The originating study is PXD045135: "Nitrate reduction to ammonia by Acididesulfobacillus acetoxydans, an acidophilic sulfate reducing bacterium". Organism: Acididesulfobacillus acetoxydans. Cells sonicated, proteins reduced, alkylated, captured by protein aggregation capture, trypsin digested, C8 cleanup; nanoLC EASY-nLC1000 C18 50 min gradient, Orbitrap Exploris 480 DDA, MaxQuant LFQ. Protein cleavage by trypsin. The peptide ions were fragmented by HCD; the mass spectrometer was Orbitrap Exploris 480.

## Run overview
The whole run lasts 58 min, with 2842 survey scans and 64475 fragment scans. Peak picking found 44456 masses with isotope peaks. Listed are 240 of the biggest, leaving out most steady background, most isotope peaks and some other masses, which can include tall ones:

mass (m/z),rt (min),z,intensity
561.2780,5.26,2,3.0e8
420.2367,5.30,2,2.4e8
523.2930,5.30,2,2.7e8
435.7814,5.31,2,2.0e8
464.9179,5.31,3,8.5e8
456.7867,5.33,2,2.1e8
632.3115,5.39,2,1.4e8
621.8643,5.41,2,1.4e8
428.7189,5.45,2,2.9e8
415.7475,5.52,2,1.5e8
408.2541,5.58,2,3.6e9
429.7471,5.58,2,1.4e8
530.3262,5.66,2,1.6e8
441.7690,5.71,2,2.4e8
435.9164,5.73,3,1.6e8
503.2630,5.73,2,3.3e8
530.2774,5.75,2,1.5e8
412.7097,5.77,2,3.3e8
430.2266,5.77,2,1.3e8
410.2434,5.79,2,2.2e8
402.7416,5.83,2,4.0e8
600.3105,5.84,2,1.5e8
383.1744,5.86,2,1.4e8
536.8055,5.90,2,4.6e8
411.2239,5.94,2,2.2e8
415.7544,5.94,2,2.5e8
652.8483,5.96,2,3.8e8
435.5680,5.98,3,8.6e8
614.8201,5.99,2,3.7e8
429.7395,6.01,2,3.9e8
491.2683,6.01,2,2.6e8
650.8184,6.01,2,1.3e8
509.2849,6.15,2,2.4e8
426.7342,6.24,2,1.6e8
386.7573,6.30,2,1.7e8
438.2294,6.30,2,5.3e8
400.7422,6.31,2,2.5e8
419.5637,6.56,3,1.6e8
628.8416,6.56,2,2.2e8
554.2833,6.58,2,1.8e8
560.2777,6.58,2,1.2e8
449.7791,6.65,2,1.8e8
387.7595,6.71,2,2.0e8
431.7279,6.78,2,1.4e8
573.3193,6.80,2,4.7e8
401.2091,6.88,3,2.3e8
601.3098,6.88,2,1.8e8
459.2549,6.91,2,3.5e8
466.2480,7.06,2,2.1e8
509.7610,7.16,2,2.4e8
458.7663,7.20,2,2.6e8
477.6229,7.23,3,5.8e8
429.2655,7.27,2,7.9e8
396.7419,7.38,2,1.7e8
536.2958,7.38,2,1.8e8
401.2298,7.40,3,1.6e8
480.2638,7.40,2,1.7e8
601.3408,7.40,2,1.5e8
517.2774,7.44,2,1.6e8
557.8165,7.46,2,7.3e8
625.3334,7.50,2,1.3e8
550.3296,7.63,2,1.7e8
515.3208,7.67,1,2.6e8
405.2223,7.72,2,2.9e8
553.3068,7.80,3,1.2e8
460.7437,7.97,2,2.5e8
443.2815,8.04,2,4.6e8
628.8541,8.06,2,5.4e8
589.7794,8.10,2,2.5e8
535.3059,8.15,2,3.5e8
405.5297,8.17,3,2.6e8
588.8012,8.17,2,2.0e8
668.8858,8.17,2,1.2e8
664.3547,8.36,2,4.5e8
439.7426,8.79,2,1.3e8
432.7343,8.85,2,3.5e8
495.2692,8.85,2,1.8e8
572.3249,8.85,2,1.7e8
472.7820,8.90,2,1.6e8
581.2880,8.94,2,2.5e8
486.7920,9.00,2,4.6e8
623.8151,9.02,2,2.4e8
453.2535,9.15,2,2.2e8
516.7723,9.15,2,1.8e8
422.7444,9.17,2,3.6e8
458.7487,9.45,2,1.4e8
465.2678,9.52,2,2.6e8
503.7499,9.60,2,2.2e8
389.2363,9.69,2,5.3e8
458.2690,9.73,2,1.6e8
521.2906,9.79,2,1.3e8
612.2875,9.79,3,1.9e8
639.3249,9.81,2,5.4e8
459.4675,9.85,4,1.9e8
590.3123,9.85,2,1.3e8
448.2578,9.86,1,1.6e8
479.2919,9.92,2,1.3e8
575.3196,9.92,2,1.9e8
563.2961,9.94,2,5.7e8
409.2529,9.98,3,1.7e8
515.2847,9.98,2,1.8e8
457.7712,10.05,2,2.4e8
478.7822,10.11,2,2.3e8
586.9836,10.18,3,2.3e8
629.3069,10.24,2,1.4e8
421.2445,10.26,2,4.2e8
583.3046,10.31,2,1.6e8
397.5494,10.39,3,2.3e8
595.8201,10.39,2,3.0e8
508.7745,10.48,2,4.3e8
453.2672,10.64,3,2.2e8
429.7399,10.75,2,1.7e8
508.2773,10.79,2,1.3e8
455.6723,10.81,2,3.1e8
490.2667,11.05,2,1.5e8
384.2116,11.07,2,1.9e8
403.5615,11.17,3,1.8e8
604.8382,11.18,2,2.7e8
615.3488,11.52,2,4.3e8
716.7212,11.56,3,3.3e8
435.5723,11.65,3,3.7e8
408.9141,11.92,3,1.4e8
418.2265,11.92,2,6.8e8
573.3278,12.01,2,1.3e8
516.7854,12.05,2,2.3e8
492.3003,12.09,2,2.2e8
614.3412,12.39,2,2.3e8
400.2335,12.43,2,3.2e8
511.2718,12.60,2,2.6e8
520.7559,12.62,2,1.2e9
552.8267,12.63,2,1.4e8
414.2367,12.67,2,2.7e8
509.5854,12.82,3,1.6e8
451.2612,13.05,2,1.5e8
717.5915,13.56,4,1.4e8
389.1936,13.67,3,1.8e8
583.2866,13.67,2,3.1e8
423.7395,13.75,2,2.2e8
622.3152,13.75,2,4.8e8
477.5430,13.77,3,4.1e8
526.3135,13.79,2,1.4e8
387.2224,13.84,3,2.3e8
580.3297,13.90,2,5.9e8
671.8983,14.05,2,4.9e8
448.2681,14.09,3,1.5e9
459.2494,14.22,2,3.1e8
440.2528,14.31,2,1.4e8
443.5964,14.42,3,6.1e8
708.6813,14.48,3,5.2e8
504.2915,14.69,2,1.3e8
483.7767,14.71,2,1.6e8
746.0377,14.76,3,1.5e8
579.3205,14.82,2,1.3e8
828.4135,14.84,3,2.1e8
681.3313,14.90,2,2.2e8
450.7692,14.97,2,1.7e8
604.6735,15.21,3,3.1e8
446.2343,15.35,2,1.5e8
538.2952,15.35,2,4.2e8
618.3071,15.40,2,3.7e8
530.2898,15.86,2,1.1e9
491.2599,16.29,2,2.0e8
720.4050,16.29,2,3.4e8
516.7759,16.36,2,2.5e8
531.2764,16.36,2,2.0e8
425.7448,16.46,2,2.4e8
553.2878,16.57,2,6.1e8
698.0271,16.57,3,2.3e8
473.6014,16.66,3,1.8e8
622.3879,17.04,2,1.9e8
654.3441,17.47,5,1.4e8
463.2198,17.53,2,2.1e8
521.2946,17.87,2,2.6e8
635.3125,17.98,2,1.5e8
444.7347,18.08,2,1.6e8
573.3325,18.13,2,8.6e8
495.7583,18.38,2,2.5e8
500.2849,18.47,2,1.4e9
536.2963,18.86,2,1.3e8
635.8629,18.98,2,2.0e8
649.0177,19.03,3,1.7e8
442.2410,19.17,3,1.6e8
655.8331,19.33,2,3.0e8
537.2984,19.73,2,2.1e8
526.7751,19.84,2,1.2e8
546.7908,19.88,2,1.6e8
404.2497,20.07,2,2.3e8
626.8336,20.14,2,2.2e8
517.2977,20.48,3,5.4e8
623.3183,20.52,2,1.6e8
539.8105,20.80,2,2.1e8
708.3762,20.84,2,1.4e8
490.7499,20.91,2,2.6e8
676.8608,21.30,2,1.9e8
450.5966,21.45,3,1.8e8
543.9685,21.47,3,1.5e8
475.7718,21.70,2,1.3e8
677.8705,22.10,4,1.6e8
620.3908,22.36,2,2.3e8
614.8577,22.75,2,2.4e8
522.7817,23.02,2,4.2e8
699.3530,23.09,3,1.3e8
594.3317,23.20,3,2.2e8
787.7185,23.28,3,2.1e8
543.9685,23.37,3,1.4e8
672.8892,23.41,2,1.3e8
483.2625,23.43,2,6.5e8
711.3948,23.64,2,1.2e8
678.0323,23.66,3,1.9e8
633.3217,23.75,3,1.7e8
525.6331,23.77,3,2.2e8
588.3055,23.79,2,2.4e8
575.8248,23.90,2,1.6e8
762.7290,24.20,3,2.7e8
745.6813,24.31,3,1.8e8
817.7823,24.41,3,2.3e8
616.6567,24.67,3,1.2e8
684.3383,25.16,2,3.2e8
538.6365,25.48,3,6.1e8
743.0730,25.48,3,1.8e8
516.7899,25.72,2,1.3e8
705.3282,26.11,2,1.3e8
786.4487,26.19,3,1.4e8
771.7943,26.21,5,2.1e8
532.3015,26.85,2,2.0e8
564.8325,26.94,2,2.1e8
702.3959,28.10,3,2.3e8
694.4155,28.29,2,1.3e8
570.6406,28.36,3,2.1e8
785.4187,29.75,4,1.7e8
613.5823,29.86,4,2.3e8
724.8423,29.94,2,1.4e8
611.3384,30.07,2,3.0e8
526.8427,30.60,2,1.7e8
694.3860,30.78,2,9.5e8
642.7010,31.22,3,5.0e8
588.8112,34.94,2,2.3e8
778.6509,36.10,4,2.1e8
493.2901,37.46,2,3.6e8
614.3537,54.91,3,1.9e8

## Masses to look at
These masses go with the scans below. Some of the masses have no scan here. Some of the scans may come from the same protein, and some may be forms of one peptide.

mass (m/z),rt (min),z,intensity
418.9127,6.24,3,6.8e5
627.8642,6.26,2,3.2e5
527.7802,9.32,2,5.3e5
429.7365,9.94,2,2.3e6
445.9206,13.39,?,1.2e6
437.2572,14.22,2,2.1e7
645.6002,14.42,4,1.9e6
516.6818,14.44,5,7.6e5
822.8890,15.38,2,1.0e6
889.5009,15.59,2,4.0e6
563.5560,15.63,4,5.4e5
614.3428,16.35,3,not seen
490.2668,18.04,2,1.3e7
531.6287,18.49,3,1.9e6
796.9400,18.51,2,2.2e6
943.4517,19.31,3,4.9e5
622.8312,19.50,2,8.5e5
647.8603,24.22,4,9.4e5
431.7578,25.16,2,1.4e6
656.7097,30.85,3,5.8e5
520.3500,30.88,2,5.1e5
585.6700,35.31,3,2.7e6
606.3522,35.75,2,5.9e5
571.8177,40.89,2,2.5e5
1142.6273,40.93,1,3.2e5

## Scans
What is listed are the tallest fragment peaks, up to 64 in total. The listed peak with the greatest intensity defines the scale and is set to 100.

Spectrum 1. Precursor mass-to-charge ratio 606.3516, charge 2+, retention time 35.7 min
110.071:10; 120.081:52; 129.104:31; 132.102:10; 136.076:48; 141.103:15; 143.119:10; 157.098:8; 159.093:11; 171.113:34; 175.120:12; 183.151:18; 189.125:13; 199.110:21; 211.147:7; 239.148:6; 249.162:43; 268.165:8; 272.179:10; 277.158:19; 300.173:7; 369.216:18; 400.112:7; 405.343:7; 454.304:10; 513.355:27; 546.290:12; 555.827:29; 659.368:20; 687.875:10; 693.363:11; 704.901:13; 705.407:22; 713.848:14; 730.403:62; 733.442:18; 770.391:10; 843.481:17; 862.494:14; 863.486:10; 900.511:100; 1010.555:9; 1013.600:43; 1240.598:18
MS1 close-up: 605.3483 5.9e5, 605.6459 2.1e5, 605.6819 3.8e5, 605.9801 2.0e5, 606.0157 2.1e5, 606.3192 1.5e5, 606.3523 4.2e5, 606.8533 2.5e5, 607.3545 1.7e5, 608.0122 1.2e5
Peak assignments:
159.093,immonium W
171.113,a2
175.120,y1
183.151,internal PL-CO
199.110,b2
211.147,internal PL
268.165,internal PLG
369.216,b4
546.290,y4
555.827,y10²⁺
659.368,y5
730.403,y6
843.481,y7
900.511,y8
1013.600,y9
Top candidate: TPLGIALNWAR
Confidence in the match: 0.99
From: CRISPR-associated protein Cas10/Cmr2, subtype III-B (DEACI_0433, A0A8S0XCT3)

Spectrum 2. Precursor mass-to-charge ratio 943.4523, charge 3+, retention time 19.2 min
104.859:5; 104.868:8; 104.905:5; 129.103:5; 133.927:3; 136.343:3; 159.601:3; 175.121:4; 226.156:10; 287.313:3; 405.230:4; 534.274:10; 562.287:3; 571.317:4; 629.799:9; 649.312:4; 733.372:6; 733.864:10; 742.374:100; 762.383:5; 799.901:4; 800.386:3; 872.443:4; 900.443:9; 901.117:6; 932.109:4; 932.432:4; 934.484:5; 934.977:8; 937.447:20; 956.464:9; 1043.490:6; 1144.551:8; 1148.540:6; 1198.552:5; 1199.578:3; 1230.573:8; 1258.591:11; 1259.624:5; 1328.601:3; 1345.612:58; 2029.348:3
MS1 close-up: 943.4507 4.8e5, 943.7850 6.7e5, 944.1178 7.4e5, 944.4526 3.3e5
Peak assignments:
175.121,y1
226.156,internal PK
405.230,y3
534.274,y4
629.799,y11²⁺
733.372,y13-H2O²⁺
733.864,y13-NH3²⁺
742.374,y13²⁺
762.383,y6
900.443,y23³⁺
937.447,precursor-H2O³⁺
956.464,y8
1043.490,y9
1144.551,y10
1198.552,y21²⁺
1230.573,b10
1258.591,y11
1328.601,b11-NH3
1345.612,b11
Top candidate: EFRPLSQEQDDPKNTSGHLDEMVR
Confidence in the match: 0.90
From: CRISPR-associated protein Cas10/Cmr2, subtype III-B (DEACI_0433, A0A8S0XCT3)

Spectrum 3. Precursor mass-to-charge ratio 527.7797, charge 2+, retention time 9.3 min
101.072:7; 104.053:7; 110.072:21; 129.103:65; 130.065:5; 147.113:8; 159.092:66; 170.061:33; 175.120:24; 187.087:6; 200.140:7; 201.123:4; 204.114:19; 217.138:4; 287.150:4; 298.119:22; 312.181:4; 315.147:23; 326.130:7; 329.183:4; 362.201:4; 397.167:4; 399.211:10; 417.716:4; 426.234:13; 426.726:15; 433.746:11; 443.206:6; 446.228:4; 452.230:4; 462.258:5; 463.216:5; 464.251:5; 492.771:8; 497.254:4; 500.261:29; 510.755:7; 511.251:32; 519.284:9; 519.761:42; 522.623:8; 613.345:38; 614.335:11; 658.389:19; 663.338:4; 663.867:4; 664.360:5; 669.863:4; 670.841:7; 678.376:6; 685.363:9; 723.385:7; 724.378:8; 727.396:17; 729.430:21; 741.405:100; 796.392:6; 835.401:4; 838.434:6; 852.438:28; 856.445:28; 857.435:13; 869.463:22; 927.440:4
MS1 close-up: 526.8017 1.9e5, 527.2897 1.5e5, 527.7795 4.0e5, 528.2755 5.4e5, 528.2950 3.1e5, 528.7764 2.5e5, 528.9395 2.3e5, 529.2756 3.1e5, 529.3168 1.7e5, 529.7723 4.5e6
Peak assignments:
104.053,immonium M
110.072,immonium H
175.120,y1
326.130,b3
397.167,b4
433.746,y8²⁺
462.258,y9²⁺
658.389,y6
729.430,y7
Top candidate: MGHAGAIIER
Confidence in the match: 0.90
From: Succinate--CoA ligase [ADP-forming] subunit alpha (sucD, A0A8S0VX09)

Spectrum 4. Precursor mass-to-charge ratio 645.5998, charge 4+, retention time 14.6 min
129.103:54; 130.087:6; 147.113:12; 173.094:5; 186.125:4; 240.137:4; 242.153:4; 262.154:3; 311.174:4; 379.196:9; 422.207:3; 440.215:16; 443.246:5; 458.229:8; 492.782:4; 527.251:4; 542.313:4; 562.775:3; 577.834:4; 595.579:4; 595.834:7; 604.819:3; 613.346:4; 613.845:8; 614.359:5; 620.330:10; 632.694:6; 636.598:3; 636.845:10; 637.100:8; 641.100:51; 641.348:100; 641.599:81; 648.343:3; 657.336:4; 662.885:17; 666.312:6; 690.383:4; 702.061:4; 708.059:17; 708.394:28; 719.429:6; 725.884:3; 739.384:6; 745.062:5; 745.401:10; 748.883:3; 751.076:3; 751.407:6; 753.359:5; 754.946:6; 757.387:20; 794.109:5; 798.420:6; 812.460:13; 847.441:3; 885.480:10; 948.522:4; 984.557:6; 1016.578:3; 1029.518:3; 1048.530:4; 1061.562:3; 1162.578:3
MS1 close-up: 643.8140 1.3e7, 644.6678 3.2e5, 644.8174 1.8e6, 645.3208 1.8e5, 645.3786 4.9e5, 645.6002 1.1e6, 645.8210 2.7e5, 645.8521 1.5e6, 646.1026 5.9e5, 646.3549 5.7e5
Peak assignments:
129.103,y1-H2O
130.087,y1-NH3
147.113,y1
173.094,a2
186.125,internal GK
242.153,internal ALG
311.174,b3-H2O
379.196,y7²⁺
440.215,b4-H2O
443.246,y8²⁺
458.229,b4
492.782,y9²⁺
527.251,b10-H2O²⁺
542.313,y10²⁺
562.775,b11-H2O²⁺
577.834,y11²⁺
595.579,y23⁴⁺
595.834,y23⁴⁺ iso1
620.330,y6
632.694,y19³⁺
641.100,precursor-H2O⁴⁺
641.348,precursor-NH3⁴⁺
641.599,precursor-NH3⁴⁺ iso1
662.885,y13²⁺
666.312,b6-H2O
708.059,y21³⁺
708.394,y21³⁺ iso1
719.429,y14²⁺
739.384,y7-H2O
745.062,b22³⁺
745.401,b22³⁺ iso1
748.883,b15²⁺
751.076,y22³⁺
751.407,y22³⁺ iso1
754.946,y15²⁺
757.387,y7
798.420,b16²⁺
812.460,y16²⁺
885.480,y8
948.522,y19²⁺
984.557,y9
Top candidate: EAKEPESGKDALGLAVVKHSGETVK
Confidence in the match: 0.99
From: CRISPR-associated protein Cas10/Cmr2, subtype III-B (DEACI_0433, A0A8S0XCT3)

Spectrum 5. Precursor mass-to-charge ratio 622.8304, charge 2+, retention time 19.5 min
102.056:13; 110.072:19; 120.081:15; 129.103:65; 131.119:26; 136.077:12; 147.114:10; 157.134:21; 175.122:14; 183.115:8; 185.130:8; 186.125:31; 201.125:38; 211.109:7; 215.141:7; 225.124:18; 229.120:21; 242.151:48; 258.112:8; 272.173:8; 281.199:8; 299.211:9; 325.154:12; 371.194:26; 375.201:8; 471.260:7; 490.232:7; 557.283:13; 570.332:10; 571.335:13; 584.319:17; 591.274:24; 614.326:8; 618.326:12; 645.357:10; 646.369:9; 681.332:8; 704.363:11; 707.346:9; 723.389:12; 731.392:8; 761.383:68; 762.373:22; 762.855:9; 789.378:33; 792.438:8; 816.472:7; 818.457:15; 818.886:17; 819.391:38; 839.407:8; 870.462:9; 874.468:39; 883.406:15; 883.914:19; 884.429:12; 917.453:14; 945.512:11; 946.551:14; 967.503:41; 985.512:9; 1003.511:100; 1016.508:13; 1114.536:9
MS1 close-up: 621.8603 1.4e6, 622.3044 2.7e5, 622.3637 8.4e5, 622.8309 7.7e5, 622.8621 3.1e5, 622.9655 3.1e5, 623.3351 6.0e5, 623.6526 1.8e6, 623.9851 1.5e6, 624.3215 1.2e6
Peak assignments:
102.056,immonium E
175.122,y1
225.124,b2-NH3
242.151,b2
371.194,b3
375.201,y3
557.283,y10-H2O²⁺
591.274,y5
704.363,y6
761.383,y7
870.462,b8
874.468,y8
1003.511,y9
1114.536,y10-NH3
Top candidate: LQELGLSEAER
Confidence in the match: 0.99
From: DNA repair protein RecN (DEACI_2525, A0A8S0XY97)
Probably co-isolated: VRQEAFEGLYHTYQK, 3+, precursor 623.65. Ions: y1 147.114, b5 584.319, b6 731.392, y6 839.407, b8 917.453

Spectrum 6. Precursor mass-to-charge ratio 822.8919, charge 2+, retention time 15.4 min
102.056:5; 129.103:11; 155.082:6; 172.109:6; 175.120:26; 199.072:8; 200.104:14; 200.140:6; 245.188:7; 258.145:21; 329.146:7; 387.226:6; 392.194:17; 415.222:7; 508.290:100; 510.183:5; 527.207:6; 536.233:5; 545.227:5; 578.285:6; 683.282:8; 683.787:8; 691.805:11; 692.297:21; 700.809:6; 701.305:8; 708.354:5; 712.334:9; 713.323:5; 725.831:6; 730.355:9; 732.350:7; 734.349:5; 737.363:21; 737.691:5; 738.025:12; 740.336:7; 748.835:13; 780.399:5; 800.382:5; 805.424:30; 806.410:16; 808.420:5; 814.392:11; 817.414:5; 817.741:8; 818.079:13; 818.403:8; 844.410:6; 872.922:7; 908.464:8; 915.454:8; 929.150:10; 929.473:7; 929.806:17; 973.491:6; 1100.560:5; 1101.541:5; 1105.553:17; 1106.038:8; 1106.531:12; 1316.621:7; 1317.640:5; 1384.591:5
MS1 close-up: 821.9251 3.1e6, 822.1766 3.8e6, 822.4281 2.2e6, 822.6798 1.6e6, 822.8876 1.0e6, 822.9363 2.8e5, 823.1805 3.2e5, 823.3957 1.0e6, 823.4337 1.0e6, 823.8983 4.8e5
Peak assignments:
102.056,immonium E
172.109,a2
200.104,b2
245.188,y2
329.146,b3
527.207,b5-H2O
545.227,b5
691.805,b13-H2O²⁺
692.297,b13-NH3²⁺
700.809,b13²⁺
701.305,b13²⁺ iso1
712.334,b7-H2O
713.323,b7-NH3
730.355,b7
748.835,b14-NH3²⁺
800.382,y7-H2O
814.392,precursor-NH3²⁺
818.403,y7
915.454,y8
1100.560,y10
1316.621,y12
Top candidate: QAESEGKPESENNLI
Confidence in the match: 0.90
From: DNA repair protein RecN (DEACI_2525, A0A8S0XY97)

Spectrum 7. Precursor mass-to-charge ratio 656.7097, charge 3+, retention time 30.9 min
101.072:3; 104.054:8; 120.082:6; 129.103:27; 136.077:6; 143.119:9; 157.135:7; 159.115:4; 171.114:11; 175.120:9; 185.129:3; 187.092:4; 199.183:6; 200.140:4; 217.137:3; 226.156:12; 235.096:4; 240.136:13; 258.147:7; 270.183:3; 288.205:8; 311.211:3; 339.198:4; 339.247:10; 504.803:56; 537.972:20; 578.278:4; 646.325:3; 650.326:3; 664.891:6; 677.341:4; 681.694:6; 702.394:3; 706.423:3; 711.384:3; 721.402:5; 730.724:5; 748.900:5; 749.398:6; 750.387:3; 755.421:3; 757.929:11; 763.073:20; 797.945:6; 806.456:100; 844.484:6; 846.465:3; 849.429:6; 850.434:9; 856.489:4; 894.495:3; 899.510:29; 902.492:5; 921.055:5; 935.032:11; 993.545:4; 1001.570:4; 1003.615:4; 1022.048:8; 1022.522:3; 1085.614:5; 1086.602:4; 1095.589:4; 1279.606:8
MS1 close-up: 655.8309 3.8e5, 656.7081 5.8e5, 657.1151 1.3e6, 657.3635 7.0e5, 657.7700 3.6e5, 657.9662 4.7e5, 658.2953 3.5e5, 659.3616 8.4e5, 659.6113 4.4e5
Peak assignments:
101.072,immonium Q
143.119,a2
171.114,b2
175.120,y1
240.136,b3-H2O
258.147,b3
664.891,y11²⁺
757.929,y12²⁺
797.945,y13-NH3²⁺
806.456,y13²⁺
899.510,y15²⁺
935.032,y16²⁺
Top candidate: VASVPWEVTELLRQKGR
Confidence in the match: 0.90
From: Succinate--CoA ligase [ADP-forming] subunit alpha (sucD, A0A8S0VX09)

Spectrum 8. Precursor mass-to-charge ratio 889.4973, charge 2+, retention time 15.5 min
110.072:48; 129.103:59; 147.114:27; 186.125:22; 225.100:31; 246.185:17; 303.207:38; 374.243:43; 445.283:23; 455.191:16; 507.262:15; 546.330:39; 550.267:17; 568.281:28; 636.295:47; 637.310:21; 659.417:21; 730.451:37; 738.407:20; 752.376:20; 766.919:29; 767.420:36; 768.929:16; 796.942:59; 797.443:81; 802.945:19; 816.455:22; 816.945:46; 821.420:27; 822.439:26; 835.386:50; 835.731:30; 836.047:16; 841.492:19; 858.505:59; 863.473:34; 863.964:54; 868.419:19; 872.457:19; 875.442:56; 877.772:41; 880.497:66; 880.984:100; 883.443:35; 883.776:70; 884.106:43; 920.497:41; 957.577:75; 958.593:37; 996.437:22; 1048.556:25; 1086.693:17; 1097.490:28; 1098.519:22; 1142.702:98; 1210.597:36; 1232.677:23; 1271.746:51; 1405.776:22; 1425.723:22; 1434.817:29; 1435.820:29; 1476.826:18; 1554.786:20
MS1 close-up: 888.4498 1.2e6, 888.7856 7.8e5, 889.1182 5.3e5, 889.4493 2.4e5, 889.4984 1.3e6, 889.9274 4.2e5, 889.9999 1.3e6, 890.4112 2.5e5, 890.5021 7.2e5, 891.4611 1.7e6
Peak assignments:
129.103,y1-H2O
147.114,y1
186.125,b2
246.185,y2
303.207,y3
374.243,y4
445.283,y5
507.262,b5
546.330,y6
636.295,b6
659.417,y7
730.451,y8
738.407,b15²⁺
766.919,b16²⁺
767.420,b16²⁺ iso1
796.942,y16²⁺
797.443,y16²⁺ iso1
816.455,b17²⁺
821.420,b8
841.492,y9-NH3
858.505,y9
880.497,precursor-H2O²⁺
880.984,precursor-NH3²⁺
920.497,b9
957.577,y10
1048.556,b10
1142.702,y12
1232.677,b12
1271.746,y13
1434.817,y14
1435.820,y14 iso1
Top candidate: GKGTYEGKVQALTAAGVK
Confidence in the match: 0.99
From: Succinate--CoA ligase [ADP-forming] subunit alpha (sucD, A0A8S0VX09)

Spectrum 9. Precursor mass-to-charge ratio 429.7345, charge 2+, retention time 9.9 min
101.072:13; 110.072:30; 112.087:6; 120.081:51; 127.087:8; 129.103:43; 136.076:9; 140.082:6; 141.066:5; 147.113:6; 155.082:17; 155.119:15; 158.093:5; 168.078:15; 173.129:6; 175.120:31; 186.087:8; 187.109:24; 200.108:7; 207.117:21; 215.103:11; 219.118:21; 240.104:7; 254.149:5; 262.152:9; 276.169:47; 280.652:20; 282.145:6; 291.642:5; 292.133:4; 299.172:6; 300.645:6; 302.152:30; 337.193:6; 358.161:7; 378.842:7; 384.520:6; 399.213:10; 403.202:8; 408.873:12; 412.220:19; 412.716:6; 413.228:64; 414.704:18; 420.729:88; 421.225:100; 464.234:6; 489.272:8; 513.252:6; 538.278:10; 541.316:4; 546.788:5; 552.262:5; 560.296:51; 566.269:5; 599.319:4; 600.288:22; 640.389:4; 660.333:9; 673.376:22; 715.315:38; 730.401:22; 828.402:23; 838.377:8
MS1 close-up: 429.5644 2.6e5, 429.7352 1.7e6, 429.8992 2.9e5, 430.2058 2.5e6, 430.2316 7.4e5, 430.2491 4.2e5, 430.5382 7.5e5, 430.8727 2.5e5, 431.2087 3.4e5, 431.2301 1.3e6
Peak assignments:
101.072,a1
110.072,immonium H
112.087,immonium R-NH3
120.081,immonium F
158.093,a2
168.078,b2-H2O
175.120,y1
186.087,b2
276.169,y2
280.652,y4²⁺
282.145,b3-NH3
299.172,b3
337.193,y5²⁺
413.228,y3
420.729,precursor-H2O²⁺
421.225,precursor-NH3²⁺
560.296,y4
566.269,b5-NH3
673.376,y5
730.401,y6
Top candidate: QGLFHTR
Confidence in the match: 0.99
From: Succinate--CoA ligase [ADP-forming] subunit alpha (sucD, A0A8S0VX09)
Probably co-isolated: M(ox)VDVLDSNHSR, 3+, precursor 430.21. Ions: y2 262.152, y3 399.213, y4 513.252, y5 600.288, y6 715.315, y7 828.402

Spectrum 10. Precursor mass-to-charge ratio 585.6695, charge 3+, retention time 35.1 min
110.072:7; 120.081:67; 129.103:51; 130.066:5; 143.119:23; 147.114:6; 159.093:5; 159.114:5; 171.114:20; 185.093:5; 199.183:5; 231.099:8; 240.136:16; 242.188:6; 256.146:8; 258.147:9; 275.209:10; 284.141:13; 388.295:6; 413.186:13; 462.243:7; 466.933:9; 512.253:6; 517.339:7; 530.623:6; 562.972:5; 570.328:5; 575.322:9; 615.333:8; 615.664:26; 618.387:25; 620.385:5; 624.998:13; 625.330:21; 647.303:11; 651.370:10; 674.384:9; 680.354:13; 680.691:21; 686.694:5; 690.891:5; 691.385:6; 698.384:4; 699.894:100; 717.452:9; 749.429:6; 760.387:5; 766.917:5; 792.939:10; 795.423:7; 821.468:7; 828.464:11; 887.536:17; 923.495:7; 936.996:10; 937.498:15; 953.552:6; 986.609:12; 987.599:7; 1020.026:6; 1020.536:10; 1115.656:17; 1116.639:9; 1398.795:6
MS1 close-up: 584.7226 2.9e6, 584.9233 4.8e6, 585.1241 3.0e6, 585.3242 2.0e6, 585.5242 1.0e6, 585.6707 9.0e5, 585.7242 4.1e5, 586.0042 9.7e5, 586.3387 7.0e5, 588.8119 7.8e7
Relative to scan 7, the neutral mass is about 213.12 Da lighter. The peaks in common include scan 7's b2 and b3. Shifted by that mass, divided by the ion's charge: scan 7's y12²⁺ to 651.370 (y10²⁺ here), y13²⁺ to 699.894 (y11²⁺ here), y15²⁺ to 792.939 (y13²⁺ here), y16²⁺ to 828.464 (y14²⁺ here).
Peak assignments:
129.103,y1-H2O
143.119,a2
147.114,y1
159.093,immonium W
171.114,b2
240.136,b3-H2O
258.147,b3
413.186,internal PWE
512.253,internal VPWE
651.370,y10²⁺
690.891,y11-H2O²⁺
691.385,y11-NH3²⁺
699.894,y11²⁺
749.429,y12²⁺
792.939,y13²⁺
828.464,y14²⁺
887.536,y7
986.609,y8
1115.656,y9
1398.795,y11
Top candidate: VASVPWEVTELLRQK
Confidence in the match: 0.99
From: Succinate--CoA ligase [ADP-forming] subunit alpha (sucD, A0A8S0VX09)

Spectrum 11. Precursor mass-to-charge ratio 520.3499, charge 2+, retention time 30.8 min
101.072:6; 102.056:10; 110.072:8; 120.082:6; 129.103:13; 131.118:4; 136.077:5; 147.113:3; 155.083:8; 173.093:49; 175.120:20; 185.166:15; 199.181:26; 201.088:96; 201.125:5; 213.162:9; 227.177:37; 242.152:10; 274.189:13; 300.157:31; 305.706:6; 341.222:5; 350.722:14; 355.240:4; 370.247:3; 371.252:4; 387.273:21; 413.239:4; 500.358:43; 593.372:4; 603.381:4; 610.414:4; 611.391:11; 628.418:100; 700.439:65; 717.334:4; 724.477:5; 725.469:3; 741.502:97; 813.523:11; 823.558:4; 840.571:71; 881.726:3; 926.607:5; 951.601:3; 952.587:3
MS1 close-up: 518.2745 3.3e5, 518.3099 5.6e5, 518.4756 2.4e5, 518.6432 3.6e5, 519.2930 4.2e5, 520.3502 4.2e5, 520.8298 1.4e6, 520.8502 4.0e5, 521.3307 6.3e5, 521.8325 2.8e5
Peak assignments:
175.120,y1
199.181,a2
227.177,b2
350.722,y6²⁺
603.381,y5
700.439,y6
813.523,y7
926.607,y8
Top candidate: ILIPTTLIR
Confidence in the match: 0.85
Other candidates: none of these 0.15
From: Acyl-CoA dehydrogenase member 9, mitochondrial (DEACI_1775, A0A8S0WFK1)
Probably co-isolated: AEVLQILVR, 2+, precursor 520.83. Ions: b2 201.088, y2 274.189, b3 300.157, y3 387.273, b4 413.239, y4 500.358, y5 628.418, y6 741.502, y7 840.571

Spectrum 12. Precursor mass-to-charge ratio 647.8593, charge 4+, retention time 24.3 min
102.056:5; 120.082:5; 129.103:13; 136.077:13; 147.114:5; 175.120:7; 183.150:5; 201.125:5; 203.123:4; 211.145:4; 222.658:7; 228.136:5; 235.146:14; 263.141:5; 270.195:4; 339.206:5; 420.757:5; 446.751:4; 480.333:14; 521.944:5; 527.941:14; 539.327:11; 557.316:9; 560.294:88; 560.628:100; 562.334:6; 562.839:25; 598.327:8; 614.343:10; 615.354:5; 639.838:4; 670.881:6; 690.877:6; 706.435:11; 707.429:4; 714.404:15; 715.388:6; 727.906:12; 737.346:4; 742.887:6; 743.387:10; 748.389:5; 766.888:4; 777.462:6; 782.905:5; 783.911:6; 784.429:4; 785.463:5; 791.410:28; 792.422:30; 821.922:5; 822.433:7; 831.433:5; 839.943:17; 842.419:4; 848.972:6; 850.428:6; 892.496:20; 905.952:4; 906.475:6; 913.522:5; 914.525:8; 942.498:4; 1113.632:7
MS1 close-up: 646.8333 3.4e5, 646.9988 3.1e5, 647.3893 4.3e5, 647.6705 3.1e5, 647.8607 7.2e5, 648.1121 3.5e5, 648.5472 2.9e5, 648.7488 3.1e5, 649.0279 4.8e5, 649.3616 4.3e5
Peak assignments:
102.056,immonium E
129.103,y1-H2O
147.114,y1
175.120,b3-H2O²⁺
270.195,b2
446.751,b8²⁺
480.333,b4
557.316,y10²⁺
614.343,y11²⁺
670.881,y12²⁺
706.435,b6
727.906,y13²⁺
777.462,b7
783.911,y14-NH3²⁺
792.422,y14²⁺
822.433,b15²⁺
848.972,y15²⁺
892.496,b8
906.475,y16²⁺
942.498,b17-NH3²⁺
1113.632,y10
Top candidate: IRPLPEADLENLNPAEKLKDGQK
Confidence in the match: 0.99
From: Competence protein ComEA helix-hairpin-helix repeat region (DEACI_0014, A0A8S0WDN7)

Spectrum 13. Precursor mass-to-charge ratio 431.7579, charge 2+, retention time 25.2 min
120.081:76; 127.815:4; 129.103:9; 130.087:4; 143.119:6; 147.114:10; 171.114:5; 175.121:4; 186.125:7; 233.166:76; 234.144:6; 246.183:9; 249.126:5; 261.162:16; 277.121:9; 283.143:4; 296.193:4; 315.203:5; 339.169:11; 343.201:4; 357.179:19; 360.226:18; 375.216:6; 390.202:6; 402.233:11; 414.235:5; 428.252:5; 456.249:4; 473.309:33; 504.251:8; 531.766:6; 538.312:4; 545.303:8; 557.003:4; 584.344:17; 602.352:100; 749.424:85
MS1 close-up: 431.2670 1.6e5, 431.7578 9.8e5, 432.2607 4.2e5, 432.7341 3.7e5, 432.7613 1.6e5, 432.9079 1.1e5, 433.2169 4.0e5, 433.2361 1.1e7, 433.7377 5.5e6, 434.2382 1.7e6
Peak assignments:
120.081,immonium F
129.103,y1-H2O
130.087,y1-NH3
147.114,y1
233.166,a2
246.183,y2
249.126,internal FE-CO
261.162,b2
277.121,internal FE
339.169,internal ELN-H2O
343.201,y3-NH3
357.179,internal ELN
360.226,y3
375.216,y6²⁺
390.202,b3
456.249,internal ELNV
473.309,y4
504.251,internal FELN
584.344,y5-H2O
602.352,y5
749.424,y6
Top candidate: LFELNVK
Confidence in the match: 0.99
From: Thioredoxin (DEACI_1614, A0A8S0WXH1)

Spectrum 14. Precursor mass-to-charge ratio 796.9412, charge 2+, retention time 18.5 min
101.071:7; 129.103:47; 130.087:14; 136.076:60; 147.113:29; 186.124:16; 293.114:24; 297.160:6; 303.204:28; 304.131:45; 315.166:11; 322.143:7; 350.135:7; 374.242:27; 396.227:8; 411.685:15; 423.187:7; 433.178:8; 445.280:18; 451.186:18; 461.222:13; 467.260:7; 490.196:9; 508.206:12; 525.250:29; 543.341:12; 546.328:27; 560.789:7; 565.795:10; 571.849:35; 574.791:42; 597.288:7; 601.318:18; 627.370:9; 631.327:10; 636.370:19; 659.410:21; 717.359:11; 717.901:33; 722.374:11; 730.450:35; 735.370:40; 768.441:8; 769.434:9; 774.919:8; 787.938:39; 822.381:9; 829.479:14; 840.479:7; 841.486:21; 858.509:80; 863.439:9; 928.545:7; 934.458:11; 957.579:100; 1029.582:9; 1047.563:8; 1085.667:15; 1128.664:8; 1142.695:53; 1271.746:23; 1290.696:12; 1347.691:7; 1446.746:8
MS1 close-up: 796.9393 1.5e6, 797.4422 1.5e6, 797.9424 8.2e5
Relative to scan 8, the neutral mass is about 185.11 Da lighter. Shared peaks include that scan's y5, y6, y7, y8, y9, y10, y12 and y13. Shifted by that mass: that scan's b5 to 322.143 (b3 here), b6 to 451.186 (b4 here), b9 to 735.370 (b7 here), b10 to 863.439 (b8 here), b12 to 1047.563 (b10 here).
Peak assignments:
101.071,immonium Q
129.103,y1-H2O
130.087,y1-NH3
136.076,immonium Y
147.113,y1
186.124,internal GK
293.114,internal YE
297.160,internal EGK-H2O
303.204,y3
304.131,b3-H2O
315.166,internal EGK
322.143,b3
350.135,internal YEG
374.242,y4
423.187,a4
433.178,b4-H2O
445.280,y5
451.186,b4
490.196,b5-H2O
508.206,b5
543.341,y11²⁺
546.328,y6
565.795,b11-H2O²⁺
571.849,y12²⁺
601.318,b12-H2O²⁺
627.370,y13-H2O²⁺
636.370,y13²⁺
659.410,y7
717.359,b7-H2O
717.901,y14²⁺
730.450,y8
735.370,b7
787.938,precursor-H2O²⁺
841.486,y9-NH3
858.509,y9
863.439,b8
934.458,b9
957.579,y10
1047.563,b10
1085.667,y11
1142.695,y12
1271.746,y13
1347.691,b14
1446.746,b15
Top candidate: GTYEGKVQALTAAGVK
Confidence in the match: 0.99
From: Succinate--CoA ligase [ADP-forming] subunit alpha (sucD, A0A8S0VX09)

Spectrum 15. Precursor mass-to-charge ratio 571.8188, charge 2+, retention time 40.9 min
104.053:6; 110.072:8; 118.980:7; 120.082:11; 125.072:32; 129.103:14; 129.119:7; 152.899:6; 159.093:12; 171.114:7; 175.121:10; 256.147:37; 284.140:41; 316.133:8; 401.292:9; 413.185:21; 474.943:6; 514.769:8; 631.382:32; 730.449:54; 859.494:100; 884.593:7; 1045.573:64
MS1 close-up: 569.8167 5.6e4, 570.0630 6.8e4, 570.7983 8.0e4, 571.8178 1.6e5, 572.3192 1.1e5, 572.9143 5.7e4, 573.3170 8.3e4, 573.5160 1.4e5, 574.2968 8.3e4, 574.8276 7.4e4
Peak assignments:
159.093,immonium W
175.121,y1
256.147,a2
284.140,b2
316.133,internal WE
401.292,y3
413.185,b3
631.382,y5
730.449,y6
859.494,y7
1045.573,y8
Top candidate: PWEVTELLR
Confidence in the match: 0.99
From: Succinate--CoA ligase [ADP-forming] subunit alpha (sucD, A0A8S0VX09)

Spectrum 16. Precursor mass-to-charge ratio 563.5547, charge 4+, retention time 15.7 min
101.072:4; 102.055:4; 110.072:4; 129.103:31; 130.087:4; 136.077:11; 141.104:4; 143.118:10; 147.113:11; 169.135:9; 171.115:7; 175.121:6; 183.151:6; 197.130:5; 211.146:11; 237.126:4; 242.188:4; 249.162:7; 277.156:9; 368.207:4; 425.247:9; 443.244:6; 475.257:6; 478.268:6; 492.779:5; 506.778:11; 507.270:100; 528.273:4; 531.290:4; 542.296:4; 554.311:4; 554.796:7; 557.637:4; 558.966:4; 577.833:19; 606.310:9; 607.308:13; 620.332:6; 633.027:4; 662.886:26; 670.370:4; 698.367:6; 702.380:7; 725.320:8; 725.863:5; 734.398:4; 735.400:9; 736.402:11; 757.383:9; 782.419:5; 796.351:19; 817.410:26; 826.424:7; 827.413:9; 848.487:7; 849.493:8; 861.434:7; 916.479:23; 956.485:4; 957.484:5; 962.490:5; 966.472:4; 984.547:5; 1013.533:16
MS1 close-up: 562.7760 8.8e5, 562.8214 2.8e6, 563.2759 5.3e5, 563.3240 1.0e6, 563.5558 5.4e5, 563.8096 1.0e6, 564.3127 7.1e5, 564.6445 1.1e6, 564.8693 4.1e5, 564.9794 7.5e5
Compared with scan 4, this peptide measures about 328.18 Da lighter. Recurring here: that scan's y1, y6, y7, y8²⁺, y9, y9²⁺, y11²⁺ and y13²⁺.
Peak assignments:
102.055,a1
110.072,immonium H
129.103,y1-H2O
130.087,y1-NH3
147.113,y1
443.244,y8²⁺
492.779,y9²⁺
577.833,y11²⁺
620.332,y6
662.886,y13²⁺
725.320,b7-H2O
757.383,y7
796.351,b8-H2O
984.547,y9
Top candidate: EPESGKDALGLAVVKHSGETVK
Confidence in the match: 0.90
From: CRISPR-associated protein Cas10/Cmr2, subtype III-B (DEACI_0433, A0A8S0XCT3)
Probably co-isolated: LPVDNLAQEK, 2+, precursor 563.81. Ions: b2 211.146, y6 702.380, y7 817.410, y8 916.479, y9 1013.533

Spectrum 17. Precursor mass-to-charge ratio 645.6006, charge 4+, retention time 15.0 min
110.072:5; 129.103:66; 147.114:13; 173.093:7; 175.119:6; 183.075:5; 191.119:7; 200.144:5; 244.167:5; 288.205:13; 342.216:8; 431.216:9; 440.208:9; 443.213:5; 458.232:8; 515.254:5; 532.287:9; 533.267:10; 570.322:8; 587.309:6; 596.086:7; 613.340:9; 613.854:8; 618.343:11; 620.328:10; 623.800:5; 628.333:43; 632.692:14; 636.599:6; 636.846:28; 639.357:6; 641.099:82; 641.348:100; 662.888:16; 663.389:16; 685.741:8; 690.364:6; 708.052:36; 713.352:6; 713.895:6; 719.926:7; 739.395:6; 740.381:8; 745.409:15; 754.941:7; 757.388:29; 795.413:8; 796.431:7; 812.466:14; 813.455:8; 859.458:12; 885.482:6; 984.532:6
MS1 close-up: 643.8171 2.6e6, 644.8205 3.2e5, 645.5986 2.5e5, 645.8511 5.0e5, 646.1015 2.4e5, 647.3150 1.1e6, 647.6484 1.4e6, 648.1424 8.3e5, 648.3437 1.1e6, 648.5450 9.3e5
The same precursor as scan 4 and at about the same time. Recurring here: that scan's y6, y7, y8, y13²⁺, y15²⁺, y16²⁺, y19³⁺ and y21³⁺.
Peak assignments:
110.072,immonium H
129.103,y1-H2O
147.114,y1
173.093,a2
183.075,b2-H2O
440.208,b4-H2O
458.232,b4
613.340,y24⁴⁺
620.328,y6
632.692,y19³⁺
641.099,precursor-H2O⁴⁺
641.348,precursor-NH3⁴⁺
662.888,y13²⁺
663.389,y13²⁺ iso1
708.052,y21³⁺
713.352,b14²⁺
740.381,b15-NH3²⁺
754.941,y15²⁺
757.388,y7
812.466,y16²⁺
885.482,y8
984.532,y9
Top candidate: EAKEPESGKDALGLAVVKHSGETVK
Confidence in the match: 0.90
From: CRISPR-associated protein Cas10/Cmr2, subtype III-B (DEACI_0433, A0A8S0XCT3)

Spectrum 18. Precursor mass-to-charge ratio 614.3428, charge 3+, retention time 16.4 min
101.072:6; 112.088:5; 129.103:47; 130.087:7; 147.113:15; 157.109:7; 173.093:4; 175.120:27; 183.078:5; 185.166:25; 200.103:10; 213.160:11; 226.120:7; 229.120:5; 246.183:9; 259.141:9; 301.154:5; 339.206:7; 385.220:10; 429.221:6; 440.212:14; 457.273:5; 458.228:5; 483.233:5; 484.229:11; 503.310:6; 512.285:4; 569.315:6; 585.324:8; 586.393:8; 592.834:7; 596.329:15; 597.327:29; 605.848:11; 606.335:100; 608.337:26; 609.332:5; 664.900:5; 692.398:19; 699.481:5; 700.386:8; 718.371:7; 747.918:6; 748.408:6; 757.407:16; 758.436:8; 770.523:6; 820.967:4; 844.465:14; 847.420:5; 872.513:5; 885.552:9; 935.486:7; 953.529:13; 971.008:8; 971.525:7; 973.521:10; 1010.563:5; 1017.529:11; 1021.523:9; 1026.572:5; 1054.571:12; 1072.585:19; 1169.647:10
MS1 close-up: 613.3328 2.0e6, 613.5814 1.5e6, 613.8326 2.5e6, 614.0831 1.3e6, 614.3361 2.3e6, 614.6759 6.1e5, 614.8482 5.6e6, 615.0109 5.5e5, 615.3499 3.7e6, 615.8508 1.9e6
Peak assignments:
129.103,y1-H2O
130.087,y1-NH3
147.113,y1
173.093,a2
183.078,b2-H2O
246.183,y2
301.154,internal GKD
440.212,b4-H2O
458.228,b4
586.393,y6
608.337,precursor-H2O³⁺
692.398,y14²⁺
699.481,y7
747.918,y15-H2O²⁺
748.408,y15-NH3²⁺
770.523,y8
820.967,y16²⁺
885.552,y9
Top candidate: EAKEPESGKDALGLAVVK
Confidence in the match: 0.90
From: CRISPR-associated protein Cas10/Cmr2, subtype III-B (DEACI_0433, A0A8S0XCT3)
Probably co-isolated: RVEMALGPVTR, 2+, precursor 614.85. Ions: y1 175.120, b3 385.220, b6 700.386, b7 757.407, b9 953.529, y9 973.521, b10 1054.571, y10 1072.585

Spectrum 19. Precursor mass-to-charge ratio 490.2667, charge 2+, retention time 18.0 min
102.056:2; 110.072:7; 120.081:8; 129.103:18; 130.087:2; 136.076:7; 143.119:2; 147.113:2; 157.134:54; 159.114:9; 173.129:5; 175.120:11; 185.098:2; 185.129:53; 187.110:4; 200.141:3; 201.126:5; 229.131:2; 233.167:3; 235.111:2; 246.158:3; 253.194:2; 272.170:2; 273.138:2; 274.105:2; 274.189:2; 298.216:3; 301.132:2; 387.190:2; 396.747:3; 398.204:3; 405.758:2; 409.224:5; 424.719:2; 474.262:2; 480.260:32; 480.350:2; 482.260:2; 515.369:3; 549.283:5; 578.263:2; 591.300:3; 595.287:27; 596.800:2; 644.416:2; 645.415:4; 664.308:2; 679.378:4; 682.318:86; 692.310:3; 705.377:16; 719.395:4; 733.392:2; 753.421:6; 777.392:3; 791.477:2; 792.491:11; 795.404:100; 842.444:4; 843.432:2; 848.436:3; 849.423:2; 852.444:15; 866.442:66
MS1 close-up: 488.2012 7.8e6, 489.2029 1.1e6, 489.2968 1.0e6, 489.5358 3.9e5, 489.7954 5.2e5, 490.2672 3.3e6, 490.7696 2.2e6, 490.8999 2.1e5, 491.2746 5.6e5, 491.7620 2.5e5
Peak assignments:
136.076,immonium Y
157.134,a2
173.129,internal LS-CO
175.120,y1
185.129,b2
201.126,internal LS
229.131,y2-NH3
235.111,internal AY
246.158,y2
274.105,internal SDA
298.216,b3
387.190,internal ALSD
398.204,y7²⁺
409.224,y3
424.719,y8-H2O²⁺
480.260,y4
482.260,b5-H2O
578.263,y5-NH3
595.287,y5
664.308,y6-H2O
682.318,y6
777.392,y7-H2O
795.404,y7
848.436,y8-H2O
849.423,y8-NH3
866.442,y8
Top candidate: IALSDAYAR
Confidence in the match: 0.99
From: CRISPR-associated protein Cas10/Cmr2, subtype III-B (DEACI_0433, A0A8S0XCT3)

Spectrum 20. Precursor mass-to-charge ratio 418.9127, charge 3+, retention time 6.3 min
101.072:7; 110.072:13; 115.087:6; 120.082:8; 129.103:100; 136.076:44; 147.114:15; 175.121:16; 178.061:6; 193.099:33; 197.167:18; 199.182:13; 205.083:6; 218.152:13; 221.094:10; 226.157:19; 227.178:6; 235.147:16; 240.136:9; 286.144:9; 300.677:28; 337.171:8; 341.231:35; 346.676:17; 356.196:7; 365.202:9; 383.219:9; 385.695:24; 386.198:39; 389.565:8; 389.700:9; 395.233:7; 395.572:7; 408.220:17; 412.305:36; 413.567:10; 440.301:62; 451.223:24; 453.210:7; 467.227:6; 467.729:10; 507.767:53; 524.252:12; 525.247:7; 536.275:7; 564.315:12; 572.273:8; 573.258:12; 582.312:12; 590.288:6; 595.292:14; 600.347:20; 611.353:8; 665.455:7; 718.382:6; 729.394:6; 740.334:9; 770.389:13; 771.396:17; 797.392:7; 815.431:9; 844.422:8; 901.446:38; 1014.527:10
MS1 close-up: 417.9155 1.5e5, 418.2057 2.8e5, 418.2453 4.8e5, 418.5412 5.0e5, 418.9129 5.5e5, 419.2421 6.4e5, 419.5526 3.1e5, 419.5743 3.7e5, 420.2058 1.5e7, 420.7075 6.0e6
Peak assignments:
101.072,immonium Q
205.083,y2
341.231,b3
408.220,y7²⁺
412.305,a4
440.301,b4
572.273,y5-H2O
573.258,y5-NH3
590.288,y5
665.455,b6
718.382,y6
815.431,y7
Top candidate: RLAVPKQEKDA
Confidence in the match: 0.99
From: Uncharacterized protein (DEACI_1824, A0A8S0WXV8)
Probably co-isolated: KILGDEPREAK, 3+, precursor 419.24. Ions: y1 147.114, y2 218.152, y5 600.347, y6 729.394, y7 844.422, y8 901.446, y9 1014.527

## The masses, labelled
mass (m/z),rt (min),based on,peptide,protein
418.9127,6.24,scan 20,RLAVPKQEKDA,Uncharacterized protein (A0A8S0WXV8)
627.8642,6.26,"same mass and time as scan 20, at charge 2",RLAVPKQEKDA,Uncharacterized protein (A0A8S0WXV8)
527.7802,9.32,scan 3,MGHAGAIIER,sucD
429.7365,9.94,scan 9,QGLFHTR,sucD
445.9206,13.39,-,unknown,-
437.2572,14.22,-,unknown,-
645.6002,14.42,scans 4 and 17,EAKEPESGKDALGLAVVKHSGETVK,"CRISPR-associated protein Cas10/Cmr2, subtype III-B (A0A8S0XCT3)"
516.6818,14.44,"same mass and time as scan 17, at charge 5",EAKEPESGKDALGLAVVKHSGETVK,"CRISPR-associated protein Cas10/Cmr2, subtype III-B (A0A8S0XCT3)"
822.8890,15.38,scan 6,QAESEGKPESENNLI,DNA repair protein RecN (A0A8S0XY97)
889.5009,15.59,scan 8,GKGTYEGKVQALTAAGVK,sucD
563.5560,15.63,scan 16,EPESGKDALGLAVVKHSGETVK,"CRISPR-associated protein Cas10/Cmr2, subtype III-B (A0A8S0XCT3)"
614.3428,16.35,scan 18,EAKEPESGKDALGLAVVK,"CRISPR-associated protein Cas10/Cmr2, subtype III-B (A0A8S0XCT3)"
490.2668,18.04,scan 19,IALSDAYAR,"CRISPR-associated protein Cas10/Cmr2, subtype III-B (A0A8S0XCT3)"
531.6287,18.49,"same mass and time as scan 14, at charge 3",GTYEGKVQALTAAGVK,sucD
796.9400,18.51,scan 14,GTYEGKVQALTAAGVK,sucD
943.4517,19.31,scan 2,EFRPLSQEQDDPKNTSGHLDEMVR,"CRISPR-associated protein Cas10/Cmr2, subtype III-B (A0A8S0XCT3)"
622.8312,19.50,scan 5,LQELGLSEAER,DNA repair protein RecN (A0A8S0XY97)
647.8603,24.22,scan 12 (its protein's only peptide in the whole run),IRPLPEADLENLNPAEKLKDGQK,Competence protein ComEA helix-hairpin-helix repeat region (A0A8S0WDN7) (rests on one peptide)
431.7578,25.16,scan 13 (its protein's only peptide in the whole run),LFELNVK,Thioredoxin (A0A8S0WXH1) (rests on one peptide)
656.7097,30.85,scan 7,VASVPWEVTELLRQKGR,sucD
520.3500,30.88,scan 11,ILIPTTLIR,"Acyl-CoA dehydrogenase member 9, mitochondrial (A0A8S0WFK1)"
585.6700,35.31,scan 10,VASVPWEVTELLRQK,sucD
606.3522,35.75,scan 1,TPLGIALNWAR,"CRISPR-associated protein Cas10/Cmr2, subtype III-B (A0A8S0XCT3)"
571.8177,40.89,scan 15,PWEVTELLR,sucD
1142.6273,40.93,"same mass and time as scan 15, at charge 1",PWEVTELLR,sucD

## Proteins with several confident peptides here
- Scans 1, 2, 4, 16, 17, 18 and 19: 6 peptides of CRISPR-associated protein Cas10/Cmr2, subtype III-B (DEACI_0433, A0A8S0XCT3). These scans cover residues 240-248, 425-435, 440-464 and 503-526 of its 592 residues.
- Scans 3, 7, 8, 9, 10, 14 and 15: 7 peptides of Succinate--CoA ligase [ADP-forming] subunit alpha (sucD, A0A8S0VX09). These scans cover residues 20-26 and 244-288 of its 309 residues.
- Scans 5 and 6: 2 peptides of DNA repair protein RecN (DEACI_2525, A0A8S0XY97). These scans cover residues 175-185 and 557-571 of its 571 residues.